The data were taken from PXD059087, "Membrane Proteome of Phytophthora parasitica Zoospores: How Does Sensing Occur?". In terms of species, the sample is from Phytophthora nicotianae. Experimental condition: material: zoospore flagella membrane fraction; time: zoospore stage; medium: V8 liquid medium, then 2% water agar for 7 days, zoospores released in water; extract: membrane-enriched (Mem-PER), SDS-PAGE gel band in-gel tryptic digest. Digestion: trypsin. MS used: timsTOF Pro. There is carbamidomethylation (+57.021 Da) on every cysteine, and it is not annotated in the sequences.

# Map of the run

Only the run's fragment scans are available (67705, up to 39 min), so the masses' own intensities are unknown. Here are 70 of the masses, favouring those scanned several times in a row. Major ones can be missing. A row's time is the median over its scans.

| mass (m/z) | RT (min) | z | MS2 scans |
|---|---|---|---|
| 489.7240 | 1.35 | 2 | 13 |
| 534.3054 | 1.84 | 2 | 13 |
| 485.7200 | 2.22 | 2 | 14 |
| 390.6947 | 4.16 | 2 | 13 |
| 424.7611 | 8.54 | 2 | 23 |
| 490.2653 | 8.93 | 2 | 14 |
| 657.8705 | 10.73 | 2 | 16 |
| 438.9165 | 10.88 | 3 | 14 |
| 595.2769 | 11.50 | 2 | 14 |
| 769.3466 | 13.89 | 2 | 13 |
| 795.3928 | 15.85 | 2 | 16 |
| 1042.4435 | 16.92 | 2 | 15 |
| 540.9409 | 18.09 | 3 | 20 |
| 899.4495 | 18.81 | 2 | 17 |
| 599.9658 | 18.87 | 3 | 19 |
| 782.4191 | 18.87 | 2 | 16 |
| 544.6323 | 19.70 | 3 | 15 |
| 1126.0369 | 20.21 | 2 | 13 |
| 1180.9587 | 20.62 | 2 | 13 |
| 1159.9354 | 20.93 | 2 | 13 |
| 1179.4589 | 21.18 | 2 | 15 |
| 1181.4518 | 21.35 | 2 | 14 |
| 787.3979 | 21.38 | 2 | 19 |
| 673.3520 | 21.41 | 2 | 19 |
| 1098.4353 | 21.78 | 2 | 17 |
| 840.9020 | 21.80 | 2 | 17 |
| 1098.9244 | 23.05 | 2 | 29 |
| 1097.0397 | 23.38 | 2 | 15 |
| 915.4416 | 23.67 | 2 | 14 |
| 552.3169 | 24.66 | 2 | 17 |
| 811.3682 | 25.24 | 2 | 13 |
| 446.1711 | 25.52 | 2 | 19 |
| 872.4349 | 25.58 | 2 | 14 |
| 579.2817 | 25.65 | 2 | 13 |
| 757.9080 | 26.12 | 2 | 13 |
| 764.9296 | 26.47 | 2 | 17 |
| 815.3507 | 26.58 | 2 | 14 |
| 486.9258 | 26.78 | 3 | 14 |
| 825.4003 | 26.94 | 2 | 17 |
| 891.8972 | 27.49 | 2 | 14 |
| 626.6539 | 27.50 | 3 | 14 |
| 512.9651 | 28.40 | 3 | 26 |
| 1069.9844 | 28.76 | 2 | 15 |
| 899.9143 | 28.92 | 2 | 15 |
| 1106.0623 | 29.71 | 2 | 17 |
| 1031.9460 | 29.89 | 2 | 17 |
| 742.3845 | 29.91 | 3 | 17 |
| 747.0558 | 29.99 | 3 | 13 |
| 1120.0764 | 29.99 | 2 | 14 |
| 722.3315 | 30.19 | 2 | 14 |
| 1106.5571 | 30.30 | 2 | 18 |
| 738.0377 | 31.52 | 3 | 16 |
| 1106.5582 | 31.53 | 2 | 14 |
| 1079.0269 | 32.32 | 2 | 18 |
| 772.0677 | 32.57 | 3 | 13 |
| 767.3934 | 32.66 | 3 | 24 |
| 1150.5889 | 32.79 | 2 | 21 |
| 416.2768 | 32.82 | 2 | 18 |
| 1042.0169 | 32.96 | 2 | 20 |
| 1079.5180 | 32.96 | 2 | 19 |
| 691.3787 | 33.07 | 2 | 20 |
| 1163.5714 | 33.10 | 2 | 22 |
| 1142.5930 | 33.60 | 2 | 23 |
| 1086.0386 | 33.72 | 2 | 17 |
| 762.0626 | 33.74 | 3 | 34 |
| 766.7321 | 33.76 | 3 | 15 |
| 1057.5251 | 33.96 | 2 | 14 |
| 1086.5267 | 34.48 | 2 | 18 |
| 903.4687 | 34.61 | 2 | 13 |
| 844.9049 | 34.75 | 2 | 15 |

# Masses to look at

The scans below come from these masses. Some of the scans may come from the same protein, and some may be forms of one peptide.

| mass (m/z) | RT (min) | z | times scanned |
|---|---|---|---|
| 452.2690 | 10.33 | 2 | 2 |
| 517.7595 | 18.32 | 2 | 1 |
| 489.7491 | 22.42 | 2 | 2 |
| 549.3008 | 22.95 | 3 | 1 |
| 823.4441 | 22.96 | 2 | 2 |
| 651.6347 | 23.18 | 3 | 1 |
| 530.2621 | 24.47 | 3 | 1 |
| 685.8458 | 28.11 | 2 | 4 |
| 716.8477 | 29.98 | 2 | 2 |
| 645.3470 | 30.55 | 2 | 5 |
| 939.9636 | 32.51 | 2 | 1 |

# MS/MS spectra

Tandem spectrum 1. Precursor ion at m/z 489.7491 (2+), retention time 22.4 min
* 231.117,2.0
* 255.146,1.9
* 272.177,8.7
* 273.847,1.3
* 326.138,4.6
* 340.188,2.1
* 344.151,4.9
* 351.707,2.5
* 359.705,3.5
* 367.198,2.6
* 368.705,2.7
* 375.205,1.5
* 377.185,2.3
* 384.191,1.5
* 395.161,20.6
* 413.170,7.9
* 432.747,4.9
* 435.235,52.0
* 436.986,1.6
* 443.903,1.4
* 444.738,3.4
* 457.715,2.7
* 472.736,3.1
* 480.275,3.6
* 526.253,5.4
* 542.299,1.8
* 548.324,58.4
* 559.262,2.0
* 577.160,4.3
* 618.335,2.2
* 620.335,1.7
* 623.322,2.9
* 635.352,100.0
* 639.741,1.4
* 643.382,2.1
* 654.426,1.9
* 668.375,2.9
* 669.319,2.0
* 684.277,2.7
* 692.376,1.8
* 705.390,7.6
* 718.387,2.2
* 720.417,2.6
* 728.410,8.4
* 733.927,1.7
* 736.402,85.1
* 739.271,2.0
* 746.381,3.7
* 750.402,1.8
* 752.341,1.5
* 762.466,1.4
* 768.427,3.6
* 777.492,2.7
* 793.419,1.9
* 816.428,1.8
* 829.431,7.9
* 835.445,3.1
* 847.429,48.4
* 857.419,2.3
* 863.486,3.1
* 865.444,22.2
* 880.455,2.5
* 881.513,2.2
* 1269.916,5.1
Labelled peaks: 272.18 is y(2)+ +PR, 435.24 is y(3)+ +Y, 548.32 is y(4)+ +I, 635.35 is y(5)+ +S, 736.40 is y(6)+ +T, 368.71 is y(6)++, 865.44 is y(7)+ +E, 344.15 is b(3)+ +[+42.0106]-AET, 255.15 is y(2)-NH3+, 618.34 is y(5)-NH3+, 718.39 is y(6)-H2O+, 847.43 is y(7)-H2O+, 326.14 is b(3)-H2O+, 413.17 is b(4)-H2O+, 526.25 is b(5)-H2O+
Call: [+42.0106]-AETSIYPR
Estimated confidence: near certain, 99%
Source protein: Guanine nucleotide-binding protein subunit beta-like protein (L914_09883, W2NAI7)

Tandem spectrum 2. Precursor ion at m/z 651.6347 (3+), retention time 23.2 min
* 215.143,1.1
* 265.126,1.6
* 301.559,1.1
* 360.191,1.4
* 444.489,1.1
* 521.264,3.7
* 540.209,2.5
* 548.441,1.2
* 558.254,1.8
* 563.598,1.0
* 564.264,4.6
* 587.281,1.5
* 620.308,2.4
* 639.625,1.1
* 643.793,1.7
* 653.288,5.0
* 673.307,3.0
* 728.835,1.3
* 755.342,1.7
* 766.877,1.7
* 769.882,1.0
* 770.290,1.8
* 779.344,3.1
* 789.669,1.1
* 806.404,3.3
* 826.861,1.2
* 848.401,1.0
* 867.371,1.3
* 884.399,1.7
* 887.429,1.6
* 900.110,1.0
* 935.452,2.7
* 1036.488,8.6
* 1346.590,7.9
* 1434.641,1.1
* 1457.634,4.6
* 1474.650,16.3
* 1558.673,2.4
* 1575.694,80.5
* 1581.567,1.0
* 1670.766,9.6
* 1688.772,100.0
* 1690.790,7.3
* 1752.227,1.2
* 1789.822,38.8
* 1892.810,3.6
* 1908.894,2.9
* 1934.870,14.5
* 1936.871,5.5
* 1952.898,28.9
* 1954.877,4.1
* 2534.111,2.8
Labelled peaks: 806.40 is y(6)+, 935.45 is y(7)+ +E, 1036.49 is y(8)+ +T, 587.28 is y(9)++ +H, 673.31 is y(11)++ +DG, 1474.65 is y(12)+ +E, 1575.69 is y(13)+ +T, 1688.77 is y(14)+ +I, 563.60 is y(14)+++, 1789.82 is y(15)+ +T, 1457.63 is y(12)-NH3+, 728.84 is y(12)-H2O++, 1558.67 is y(13)-NH3+, 779.34 is y(13)-H2O++, 1670.77 is y(14)-H2O+, 360.19 is b(3)-H2O+, 1952.90 is prec+
Call: YTITEDGHTEWVSCVR
Estimated confidence: near certain, 99%
Source protein: Guanine nucleotide-binding protein subunit beta-like protein (L914_09883, W2NAI7)

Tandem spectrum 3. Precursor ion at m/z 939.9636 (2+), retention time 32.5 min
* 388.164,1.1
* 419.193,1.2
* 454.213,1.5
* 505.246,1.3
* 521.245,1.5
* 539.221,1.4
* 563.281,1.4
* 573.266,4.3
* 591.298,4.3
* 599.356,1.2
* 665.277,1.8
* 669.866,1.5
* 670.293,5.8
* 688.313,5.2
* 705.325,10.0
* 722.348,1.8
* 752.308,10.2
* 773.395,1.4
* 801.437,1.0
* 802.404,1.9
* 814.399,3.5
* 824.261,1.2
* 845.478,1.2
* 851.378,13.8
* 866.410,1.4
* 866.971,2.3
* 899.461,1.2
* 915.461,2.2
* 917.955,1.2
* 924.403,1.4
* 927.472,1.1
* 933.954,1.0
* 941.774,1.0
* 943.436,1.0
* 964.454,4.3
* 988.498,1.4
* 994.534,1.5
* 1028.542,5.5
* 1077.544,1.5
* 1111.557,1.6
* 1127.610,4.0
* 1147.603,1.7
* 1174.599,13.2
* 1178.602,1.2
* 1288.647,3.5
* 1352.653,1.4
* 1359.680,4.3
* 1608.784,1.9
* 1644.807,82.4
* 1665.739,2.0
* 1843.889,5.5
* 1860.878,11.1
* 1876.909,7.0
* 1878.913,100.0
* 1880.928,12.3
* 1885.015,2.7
Labelled peaks: 505.25 is y(4)+, 665.28 is y(5)+ +C, 752.31 is y(6)+ +S, 851.38 is y(7)+ +V, 964.45 is y(8)+ +I, 1077.54 is y(9)+ +L, 1174.60 is y(10)+ +P, 1288.65 is y(11)+ +N, 1359.68 is y(12)+ +A, 1644.81 is y(15)+ +PST, 866.41 is y(16)++ +S, 419.19 is b(4)+, 705.33 is b(7)+ +TAN, 915.46 is b(9)+ +PL, 1028.54 is b(10)+ +I, 1127.61 is b(11)+ +V, 722.35 is y(13)-NH3++, 814.40 is y(15)-NH3++, 573.27 is b(6)-H2O+, 1878.91 is prec+
Call: FSPSTANPLIVSCGWDK
Estimated confidence: near certain, 99%
Source protein: Guanine nucleotide-binding protein subunit beta-like protein (L914_09883, W2NAI7)

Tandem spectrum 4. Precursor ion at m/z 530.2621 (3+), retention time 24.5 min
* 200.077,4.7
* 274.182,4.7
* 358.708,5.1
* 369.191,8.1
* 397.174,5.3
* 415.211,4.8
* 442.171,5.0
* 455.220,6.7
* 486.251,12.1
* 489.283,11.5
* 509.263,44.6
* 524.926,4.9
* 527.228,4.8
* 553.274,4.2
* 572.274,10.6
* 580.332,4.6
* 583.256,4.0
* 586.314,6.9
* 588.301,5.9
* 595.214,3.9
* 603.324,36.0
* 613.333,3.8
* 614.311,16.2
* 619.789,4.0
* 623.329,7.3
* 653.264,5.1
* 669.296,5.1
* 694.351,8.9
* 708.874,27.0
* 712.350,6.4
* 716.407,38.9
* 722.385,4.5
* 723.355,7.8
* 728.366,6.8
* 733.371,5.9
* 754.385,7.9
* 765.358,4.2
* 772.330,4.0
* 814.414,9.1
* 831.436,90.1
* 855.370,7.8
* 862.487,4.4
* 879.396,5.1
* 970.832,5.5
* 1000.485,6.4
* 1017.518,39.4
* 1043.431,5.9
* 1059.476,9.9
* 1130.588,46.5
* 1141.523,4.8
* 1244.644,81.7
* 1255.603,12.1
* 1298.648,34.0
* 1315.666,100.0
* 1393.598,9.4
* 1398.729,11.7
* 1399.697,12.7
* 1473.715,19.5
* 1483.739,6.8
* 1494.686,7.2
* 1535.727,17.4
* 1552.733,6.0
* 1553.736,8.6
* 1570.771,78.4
Labelled peaks: 489.28 is y(4)+, 603.32 is y(5)+ +N, 716.41 is y(6)+ +L, 358.71 is y(6)++, 831.44 is y(7)+ +D, 1017.52 is y(8)+ +W, 509.26 is y(8)++, 1130.59 is y(9)+ +L, 1244.64 is y(10)+ +N, 1315.67 is y(11)+ +A, 708.87 is y(12)++ +T, 572.27 is b(6)+, 814.41 is y(7)-NH3+, 1000.49 is y(8)-NH3+, 614.31 is y(10)-NH3++, 1298.65 is y(11)-NH3+, 1398.73 is y(12)-H2O+, 1399.70 is y(12)-NH3+, 728.37 is y(13)-H2O++, 855.37 is b(8)-H2O+
Call: DGTANLWDLNEGKR
Estimated confidence: near certain, 99%
Source protein: Guanine nucleotide-binding protein subunit beta-like protein (L914_09883, W2NAI7)

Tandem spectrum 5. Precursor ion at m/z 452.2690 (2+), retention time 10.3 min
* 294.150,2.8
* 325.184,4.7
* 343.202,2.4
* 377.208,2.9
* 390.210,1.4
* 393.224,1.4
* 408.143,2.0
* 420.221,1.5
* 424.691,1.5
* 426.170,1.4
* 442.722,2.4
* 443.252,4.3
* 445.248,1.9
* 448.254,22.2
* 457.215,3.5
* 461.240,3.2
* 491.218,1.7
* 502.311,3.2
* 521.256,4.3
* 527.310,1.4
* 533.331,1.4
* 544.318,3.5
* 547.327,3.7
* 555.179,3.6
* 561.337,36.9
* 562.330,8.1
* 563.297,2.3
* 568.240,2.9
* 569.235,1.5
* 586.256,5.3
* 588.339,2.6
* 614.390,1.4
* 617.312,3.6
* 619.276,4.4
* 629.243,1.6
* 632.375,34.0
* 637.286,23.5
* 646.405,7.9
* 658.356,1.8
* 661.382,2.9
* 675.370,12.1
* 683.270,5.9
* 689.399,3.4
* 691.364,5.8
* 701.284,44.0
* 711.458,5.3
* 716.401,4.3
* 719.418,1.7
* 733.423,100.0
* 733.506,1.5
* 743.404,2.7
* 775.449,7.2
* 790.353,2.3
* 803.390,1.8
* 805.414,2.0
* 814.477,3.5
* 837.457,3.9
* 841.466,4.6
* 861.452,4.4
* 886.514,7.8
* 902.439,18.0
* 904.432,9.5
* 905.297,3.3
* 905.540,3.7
Labelled peaks: 448.25 is y(4)+, 561.34 is y(5)+ +I, 632.38 is y(6)+ +A, 733.42 is y(7)+ +T, 343.20 is b(4)+, 544.32 is y(5)-NH3+, 716.40 is y(7)-NH3+, 814.48 is y(8)-H2O+, 325.18 is b(4)-H2O+
Call: AVTAIATTR
Estimated confidence: near certain, 99%
Source protein: Guanine nucleotide-binding protein subunit beta-like protein (L914_09883, W2NAI7)

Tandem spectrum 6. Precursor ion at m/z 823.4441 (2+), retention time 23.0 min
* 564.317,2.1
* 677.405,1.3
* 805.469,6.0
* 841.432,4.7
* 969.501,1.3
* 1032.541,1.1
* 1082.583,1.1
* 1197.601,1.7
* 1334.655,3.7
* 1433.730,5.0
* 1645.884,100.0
Labelled peaks: 841.43 is y(7)+, 969.50 is y(8)+ +Q, 1082.58 is y(9)+ +L, 1197.60 is y(10)+ +D, 1334.66 is y(11)+ +H, 1433.73 is y(12)+ +V, 564.32 is b(5)+, 677.41 is b(6)+ +L, 805.47 is b(7)+ +Q, 1645.88 is prec+
Call: IVVHDLQPEIEEPK
Estimated confidence: very likely, 90%
Source protein: Guanine nucleotide-binding protein subunit beta-like protein (L914_09883, W2NAI7)

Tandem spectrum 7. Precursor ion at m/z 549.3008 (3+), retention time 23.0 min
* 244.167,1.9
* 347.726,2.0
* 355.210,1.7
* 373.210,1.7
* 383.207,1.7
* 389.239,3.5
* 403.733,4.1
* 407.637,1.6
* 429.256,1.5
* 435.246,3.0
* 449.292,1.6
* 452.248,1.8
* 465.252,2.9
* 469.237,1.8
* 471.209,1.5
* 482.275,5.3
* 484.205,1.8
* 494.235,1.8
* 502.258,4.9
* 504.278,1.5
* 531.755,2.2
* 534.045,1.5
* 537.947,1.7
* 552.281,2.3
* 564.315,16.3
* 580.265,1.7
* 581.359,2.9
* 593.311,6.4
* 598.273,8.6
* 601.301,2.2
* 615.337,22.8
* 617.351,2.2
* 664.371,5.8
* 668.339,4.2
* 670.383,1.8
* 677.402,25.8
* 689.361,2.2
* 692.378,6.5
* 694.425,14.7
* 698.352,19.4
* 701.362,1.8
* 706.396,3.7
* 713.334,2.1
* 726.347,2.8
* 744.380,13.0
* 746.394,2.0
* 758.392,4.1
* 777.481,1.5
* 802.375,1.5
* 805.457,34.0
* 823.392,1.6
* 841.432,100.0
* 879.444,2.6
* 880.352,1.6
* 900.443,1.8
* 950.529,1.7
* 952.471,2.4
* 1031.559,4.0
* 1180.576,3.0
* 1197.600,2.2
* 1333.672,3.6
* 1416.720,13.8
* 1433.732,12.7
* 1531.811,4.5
The same neutral mass as scan 6, in a different charge state and at about the same time. Recurring here: that scan's b(5)+, b(6)+, b(7)+, y(7)+, y(10)+ and y(12)+.
Labelled peaks: 244.17 is y(2)+ +PK, 373.21 is y(3)+ +E, 502.26 is y(4)+ +E, 615.34 is y(5)+ +I, 744.38 is y(6)+ +E, 841.43 is y(7)+ +P, 1197.60 is y(10)+ +DLQ, 1433.73 is y(12)+ +VH, 449.29 is b(4)+, 564.32 is b(5)+ +D, 677.40 is b(6)+ +L, 805.46 is b(7)+ +Q, 1031.56 is b(9)+ +PE, 952.47 is y(8)-NH3+, 1180.58 is y(10)-NH3+, 1416.72 is y(12)-NH3+, 758.39 is y(13)-NH3++, 494.24 is internal HDLQ, 598.27 is internal PEIEE
Call: IVVHDLQPEIEEPK
Estimated confidence: near certain, 99%
Source protein: Guanine nucleotide-binding protein subunit beta-like protein (L914_09883, W2NAI7)

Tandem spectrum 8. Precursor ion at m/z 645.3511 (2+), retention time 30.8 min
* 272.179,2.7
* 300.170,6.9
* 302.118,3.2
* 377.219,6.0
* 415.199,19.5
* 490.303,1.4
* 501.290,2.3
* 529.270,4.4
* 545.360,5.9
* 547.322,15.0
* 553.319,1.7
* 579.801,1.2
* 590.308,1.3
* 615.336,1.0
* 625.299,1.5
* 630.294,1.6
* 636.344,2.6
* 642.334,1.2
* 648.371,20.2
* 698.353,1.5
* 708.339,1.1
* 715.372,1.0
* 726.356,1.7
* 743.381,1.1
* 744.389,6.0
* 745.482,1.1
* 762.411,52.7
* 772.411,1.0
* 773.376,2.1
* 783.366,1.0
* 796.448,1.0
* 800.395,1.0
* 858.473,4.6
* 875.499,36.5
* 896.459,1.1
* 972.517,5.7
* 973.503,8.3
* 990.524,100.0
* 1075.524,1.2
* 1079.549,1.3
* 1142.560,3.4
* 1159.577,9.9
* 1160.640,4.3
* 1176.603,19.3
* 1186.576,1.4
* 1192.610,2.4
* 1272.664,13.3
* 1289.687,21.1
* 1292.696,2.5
Labelled peaks: 377.22 is y(3)+ +TTR, 490.30 is y(4)+ +I, 547.32 is y(5)+ +G, 648.37 is y(6)+ +T, 762.41 is y(7)+ +N, 875.50 is y(8)+ +L, 990.52 is y(9)+ +D, 1176.60 is y(10)+ +W, 300.17 is b(2)+ +LW, 415.20 is b(3)+ +D, 642.33 is b(5)+ +LN, 743.38 is b(6)+ +T, 800.40 is b(7)+ +G, 858.47 is y(8)-NH3+, 972.52 is y(9)-H2O+, 973.50 is y(9)-NH3+, 1159.58 is y(10)-NH3+, 579.80 is y(10)-H2O++, 625.30 is b(5)-NH3+, 726.36 is b(6)-NH3+, 783.37 is b(7)-NH3+, 896.46 is b(8)-NH3+, 272.18 is a(2)+, 636.34 is prec-H2O++, 1289.69 is prec+
Call: LWDLNTGITTR
Estimated confidence: near certain, 99%
Source protein: Guanine nucleotide-binding protein subunit beta-like protein (L914_09883, W2NAI7)

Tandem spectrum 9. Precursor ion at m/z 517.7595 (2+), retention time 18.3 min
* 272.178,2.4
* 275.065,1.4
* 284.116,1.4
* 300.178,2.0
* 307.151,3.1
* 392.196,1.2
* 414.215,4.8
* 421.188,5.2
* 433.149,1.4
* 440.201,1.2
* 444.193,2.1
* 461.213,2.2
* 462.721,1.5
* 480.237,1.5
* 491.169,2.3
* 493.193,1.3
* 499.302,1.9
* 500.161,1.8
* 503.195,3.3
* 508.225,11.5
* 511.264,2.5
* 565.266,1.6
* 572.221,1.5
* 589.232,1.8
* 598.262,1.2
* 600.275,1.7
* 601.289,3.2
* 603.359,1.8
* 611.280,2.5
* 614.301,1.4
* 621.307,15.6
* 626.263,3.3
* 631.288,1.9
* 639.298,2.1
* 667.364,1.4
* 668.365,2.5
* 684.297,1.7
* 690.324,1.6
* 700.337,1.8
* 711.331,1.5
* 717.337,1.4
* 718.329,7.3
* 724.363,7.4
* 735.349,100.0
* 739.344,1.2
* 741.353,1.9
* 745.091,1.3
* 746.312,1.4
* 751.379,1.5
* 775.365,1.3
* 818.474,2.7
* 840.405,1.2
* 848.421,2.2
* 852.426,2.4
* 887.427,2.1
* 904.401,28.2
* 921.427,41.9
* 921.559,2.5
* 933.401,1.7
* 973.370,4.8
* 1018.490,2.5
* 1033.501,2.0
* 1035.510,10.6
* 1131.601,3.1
Labelled peaks: 421.19 is y(3)+ +NCK, 508.23 is y(4)+ +S, 621.31 is y(5)+ +L, 735.35 is y(6)+ +N, 921.43 is y(7)+ +W, 461.21 is y(7)++, 414.22 is b(3)+ +IWN, 717.34 is y(6)-H2O+, 904.40 is y(7)-NH3+, 272.18 is a(2)+
Call: IWNLSNCK
Estimated confidence: near certain, 99%
Source protein: Guanine nucleotide-binding protein subunit beta-like protein (L914_09883, W2NAI7)

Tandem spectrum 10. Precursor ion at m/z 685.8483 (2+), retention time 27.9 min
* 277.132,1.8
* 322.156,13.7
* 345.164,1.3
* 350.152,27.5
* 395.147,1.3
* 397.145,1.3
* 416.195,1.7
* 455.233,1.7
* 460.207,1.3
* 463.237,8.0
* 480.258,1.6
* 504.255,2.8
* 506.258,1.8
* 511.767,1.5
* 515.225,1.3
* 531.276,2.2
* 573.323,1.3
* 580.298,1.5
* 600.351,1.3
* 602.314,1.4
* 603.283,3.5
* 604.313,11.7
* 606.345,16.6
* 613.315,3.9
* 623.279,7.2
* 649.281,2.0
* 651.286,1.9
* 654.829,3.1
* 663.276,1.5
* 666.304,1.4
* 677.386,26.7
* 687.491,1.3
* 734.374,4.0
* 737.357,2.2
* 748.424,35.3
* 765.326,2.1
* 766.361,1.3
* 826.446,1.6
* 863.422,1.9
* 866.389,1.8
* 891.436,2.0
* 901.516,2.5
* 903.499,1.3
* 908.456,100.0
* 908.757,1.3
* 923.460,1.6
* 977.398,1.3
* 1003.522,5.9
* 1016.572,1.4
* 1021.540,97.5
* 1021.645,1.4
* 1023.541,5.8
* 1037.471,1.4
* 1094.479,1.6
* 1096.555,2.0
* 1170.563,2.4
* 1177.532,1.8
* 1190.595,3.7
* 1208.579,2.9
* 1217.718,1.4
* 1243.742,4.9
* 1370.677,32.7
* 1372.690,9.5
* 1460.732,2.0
Labelled peaks: 606.35 is y(6)+, 677.39 is y(7)+ +A, 748.42 is y(8)+ +A, 908.46 is y(9)+ +C, 1021.54 is y(10)+ +L, 604.31 is y(11)++ +W, 350.15 is b(2)+ +YW, 463.24 is b(3)+ +L, 866.39 is b(7)+, 891.44 is y(9)-NH3+, 1003.52 is y(10)-H2O+, 1190.60 is y(11)-NH3+, 322.16 is a(2)+, 1370.68 is prec+, 416.20 is internal LCAA, 460.21 is internal WLC
Call: YWLCAATTSGIK
Estimated confidence: near certain, 99%
Source protein: Guanine nucleotide-binding protein subunit beta-like protein (L914_09883, W2NAI7)

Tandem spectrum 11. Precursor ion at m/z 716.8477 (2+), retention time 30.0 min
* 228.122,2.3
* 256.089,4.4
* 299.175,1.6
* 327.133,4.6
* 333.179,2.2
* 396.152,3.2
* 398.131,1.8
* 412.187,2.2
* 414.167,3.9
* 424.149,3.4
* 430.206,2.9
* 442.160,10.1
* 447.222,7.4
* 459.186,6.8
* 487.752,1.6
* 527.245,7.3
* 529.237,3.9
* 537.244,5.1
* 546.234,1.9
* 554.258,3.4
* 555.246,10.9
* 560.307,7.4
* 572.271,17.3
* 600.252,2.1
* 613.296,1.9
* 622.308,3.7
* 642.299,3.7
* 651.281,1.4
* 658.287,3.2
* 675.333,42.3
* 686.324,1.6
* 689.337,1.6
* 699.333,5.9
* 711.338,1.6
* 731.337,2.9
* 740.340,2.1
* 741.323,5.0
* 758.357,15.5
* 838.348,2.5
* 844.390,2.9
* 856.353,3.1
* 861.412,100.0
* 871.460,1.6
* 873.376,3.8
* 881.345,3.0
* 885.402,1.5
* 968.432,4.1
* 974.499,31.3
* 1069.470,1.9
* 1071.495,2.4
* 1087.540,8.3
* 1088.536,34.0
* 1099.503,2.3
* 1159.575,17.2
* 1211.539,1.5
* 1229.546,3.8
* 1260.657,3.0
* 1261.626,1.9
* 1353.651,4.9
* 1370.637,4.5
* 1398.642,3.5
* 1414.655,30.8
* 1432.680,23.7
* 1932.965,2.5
Compared with scan 4, this peptide measures about 156.08 Da lighter. The peaks in common include scan 4's b(6)+. Moved by the same mass: that scan's y(9)+ to 974.50 (y(8)+ here), y(10)+ to 1088.54 (y(9)+ here), y(11)+ to 1159.58 (y(10)+ here).
Labelled peaks: 333.18 is y(3)+ +EGK, 447.22 is y(4)+ +N, 560.31 is y(5)+ +L, 675.33 is y(6)+ +D, 861.41 is y(7)+ +W, 974.50 is y(8)+ +L, 487.75 is y(8)++, 1088.54 is y(9)+ +N, 1159.58 is y(10)+ +A, 459.19 is b(5)+, 572.27 is b(6)+ +L, 758.36 is b(7)+ +W, 873.38 is b(8)+ +D, 1229.55 is b(11)+ +LNE, 844.39 is y(7)-NH3+, 622.31 is y(11)-NH3++, 327.13 is b(4)-H2O+, 442.16 is b(5)-NH3+, 554.26 is b(6)-H2O+, 555.25 is b(6)-NH3+, 740.34 is b(7)-H2O+, 741.32 is b(7)-NH3+, 856.35 is b(8)-NH3+, 1211.54 is b(11)-H2O+, 1432.68 is prec+, 299.18 is internal ANL
Call: DGTANLWDLNEGK
Estimated confidence: near certain, 99%
Source protein: Guanine nucleotide-binding protein subunit beta-like protein (L914_09883, W2NAI7)

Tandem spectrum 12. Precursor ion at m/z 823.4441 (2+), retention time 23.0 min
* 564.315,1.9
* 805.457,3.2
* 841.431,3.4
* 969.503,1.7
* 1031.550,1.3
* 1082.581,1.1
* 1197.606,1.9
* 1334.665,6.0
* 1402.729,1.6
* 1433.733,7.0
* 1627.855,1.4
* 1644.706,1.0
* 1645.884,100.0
The same precursor as scan 6 and at about the same time. Recurring here: scan 6's b(5)+, b(7)+, y(7)+, y(8)+, y(9)+, y(10)+, y(11)+ and y(12)+.
Labelled peaks: 841.43 is y(7)+, 969.50 is y(8)+ +Q, 1082.58 is y(9)+ +L, 1197.61 is y(10)+ +D, 1334.67 is y(11)+ +H, 1433.73 is y(12)+ +V, 564.32 is b(5)+, 805.46 is b(7)+ +LQ, 1031.55 is b(9)+ +PE, 1402.73 is b(12)+ +IEE, 1645.88 is prec+
Call: IVVHDLQPEIEEPK
Estimated confidence: near certain, 99%
Source protein: Guanine nucleotide-binding protein subunit beta-like protein (L914_09883, W2NAI7)

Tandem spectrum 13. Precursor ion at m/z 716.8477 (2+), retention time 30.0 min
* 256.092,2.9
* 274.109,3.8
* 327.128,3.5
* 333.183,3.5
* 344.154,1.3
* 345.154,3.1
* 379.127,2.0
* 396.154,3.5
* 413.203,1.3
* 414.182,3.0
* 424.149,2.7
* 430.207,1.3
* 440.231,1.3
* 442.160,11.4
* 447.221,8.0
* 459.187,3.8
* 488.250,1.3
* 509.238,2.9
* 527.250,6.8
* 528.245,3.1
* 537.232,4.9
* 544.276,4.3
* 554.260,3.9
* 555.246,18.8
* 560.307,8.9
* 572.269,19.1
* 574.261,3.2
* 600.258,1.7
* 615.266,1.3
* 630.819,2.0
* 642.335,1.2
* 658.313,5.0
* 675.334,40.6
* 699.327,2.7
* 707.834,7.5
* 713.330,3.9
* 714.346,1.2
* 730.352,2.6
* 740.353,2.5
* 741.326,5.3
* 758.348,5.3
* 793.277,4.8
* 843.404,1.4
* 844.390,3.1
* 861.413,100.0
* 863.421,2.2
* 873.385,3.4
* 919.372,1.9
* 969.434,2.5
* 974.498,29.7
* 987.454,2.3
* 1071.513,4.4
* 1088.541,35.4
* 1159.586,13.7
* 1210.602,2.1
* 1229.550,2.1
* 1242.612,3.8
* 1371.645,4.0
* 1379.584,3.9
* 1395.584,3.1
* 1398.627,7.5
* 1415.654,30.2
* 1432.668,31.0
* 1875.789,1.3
The same precursor as scan 11 and at about the same time. Shared peaks include scan 11's y(3)+, y(4)+, y(5)+, y(6)+, y(7)+, y(8)+, y(9)+ and y(10)+.
Labelled peaks: 333.18 is y(3)+ +EGK, 447.22 is y(4)+ +N, 560.31 is y(5)+ +L, 675.33 is y(6)+ +D, 861.41 is y(7)+ +W, 974.50 is y(8)+ +L, 1088.54 is y(9)+ +N, 1159.59 is y(10)+ +A, 630.82 is y(11)++ +T, 274.11 is b(3)+ +DGT, 459.19 is b(5)+ +AN, 572.27 is b(6)+ +L, 758.35 is b(7)+ +W, 873.39 is b(8)+ +D, 1229.55 is b(11)+ +LNE, 658.31 is y(6)-NH3+, 843.40 is y(7)-H2O+, 844.39 is y(7)-NH3+, 1071.51 is y(9)-NH3+, 1242.61 is y(11)-H2O+, 256.09 is b(3)-H2O+, 327.13 is b(4)-H2O+, 442.16 is b(5)-NH3+, 554.26 is b(6)-H2O+, 555.25 is b(6)-NH3+, 741.33 is b(7)-NH3+, 969.43 is b(9)-NH3+, 544.28 is a(6)+, 730.35 is a(7)+, 707.83 is prec-H2O++
Call: DGTANLWDLNEGK
Estimated confidence: near certain, 99%
Source protein: Guanine nucleotide-binding protein subunit beta-like protein (L914_09883, W2NAI7)

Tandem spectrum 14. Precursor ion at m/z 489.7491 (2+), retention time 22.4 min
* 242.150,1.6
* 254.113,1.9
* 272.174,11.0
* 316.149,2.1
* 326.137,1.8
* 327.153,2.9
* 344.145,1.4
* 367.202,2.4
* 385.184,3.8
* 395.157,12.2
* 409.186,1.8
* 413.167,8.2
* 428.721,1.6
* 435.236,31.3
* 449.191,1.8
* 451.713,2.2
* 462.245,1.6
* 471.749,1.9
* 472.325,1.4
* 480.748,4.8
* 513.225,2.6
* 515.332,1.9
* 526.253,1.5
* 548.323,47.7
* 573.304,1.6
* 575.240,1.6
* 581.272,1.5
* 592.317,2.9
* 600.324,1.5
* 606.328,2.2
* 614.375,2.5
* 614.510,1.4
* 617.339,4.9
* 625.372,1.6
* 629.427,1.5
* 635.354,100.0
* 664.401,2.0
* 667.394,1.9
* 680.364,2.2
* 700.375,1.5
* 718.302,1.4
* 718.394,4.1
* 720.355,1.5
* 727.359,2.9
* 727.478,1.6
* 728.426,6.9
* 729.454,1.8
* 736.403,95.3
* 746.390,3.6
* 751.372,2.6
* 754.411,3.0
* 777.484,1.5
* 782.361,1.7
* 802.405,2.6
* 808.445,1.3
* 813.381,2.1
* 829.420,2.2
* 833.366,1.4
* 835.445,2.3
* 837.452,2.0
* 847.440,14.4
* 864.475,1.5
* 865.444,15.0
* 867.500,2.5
The same precursor as scan 1 and at about the same time. Recurring here: scan 1's b(3)+, y(2)+, y(3)+, y(4)+, y(5)+, y(6)+ and y(7)+.
Labelled peaks: 272.17 is y(2)+ +PR, 435.24 is y(3)+ +Y, 548.32 is y(4)+ +I, 635.35 is y(5)+ +S, 736.40 is y(6)+ +T, 865.44 is y(7)+ +E, 344.15 is b(3)+ +[+42.0106]-AET, 617.34 is y(5)-H2O+, 718.39 is y(6)-H2O+, 847.44 is y(7)-H2O+, 326.14 is b(3)-H2O+, 413.17 is b(4)-H2O+, 526.25 is b(5)-H2O+, 316.15 is a(3)+, 480.75 is prec-H2O++
Call: [+42.0106]-AETSIYPR
Estimated confidence: near certain, 99%
Source protein: Guanine nucleotide-binding protein subunit beta-like protein (L914_09883, W2NAI7)

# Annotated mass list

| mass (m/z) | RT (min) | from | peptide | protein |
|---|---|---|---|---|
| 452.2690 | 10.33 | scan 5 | AVTAIATTR | Guanine nucleotide-binding protein subunit beta-like protein (W2NAI7) |
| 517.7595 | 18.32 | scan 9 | IWNLSNCK | Guanine nucleotide-binding protein subunit beta-like protein (W2NAI7) |
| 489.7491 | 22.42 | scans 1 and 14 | [+42.0106]-AETSIYPR | Guanine nucleotide-binding protein subunit beta-like protein (W2NAI7) |
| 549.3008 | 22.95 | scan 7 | IVVHDLQPEIEEPK | Guanine nucleotide-binding protein subunit beta-like protein (W2NAI7) |
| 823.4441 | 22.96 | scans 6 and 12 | IVVHDLQPEIEEPK | Guanine nucleotide-binding protein subunit beta-like protein (W2NAI7) |
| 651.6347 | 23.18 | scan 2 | YTITEDGHTEWVSCVR | Guanine nucleotide-binding protein subunit beta-like protein (W2NAI7) |
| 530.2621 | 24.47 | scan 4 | DGTANLWDLNEGKR | Guanine nucleotide-binding protein subunit beta-like protein (W2NAI7) |
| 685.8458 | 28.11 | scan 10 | YWLCAATTSGIK | Guanine nucleotide-binding protein subunit beta-like protein (W2NAI7) |
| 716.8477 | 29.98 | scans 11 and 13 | DGTANLWDLNEGK | Guanine nucleotide-binding protein subunit beta-like protein (W2NAI7) |
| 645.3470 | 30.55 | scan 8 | LWDLNTGITTR | Guanine nucleotide-binding protein subunit beta-like protein (W2NAI7) |
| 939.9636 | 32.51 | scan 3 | FSPSTANPLIVSCGWDK | Guanine nucleotide-binding protein subunit beta-like protein (W2NAI7) |

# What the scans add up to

- Scans 1, 2, 3, 4, 5, 6, 7, 8, 9, 10, 11, 12, 13 and 14: 10 peptides of Guanine nucleotide-binding protein subunit beta-like protein (L914_09883, W2NAI7). These scans cover residues 19-26, 36-44, 108-118, 159-191, 195-202, 232-245, 265-276 and 284-297 of its 334 residues.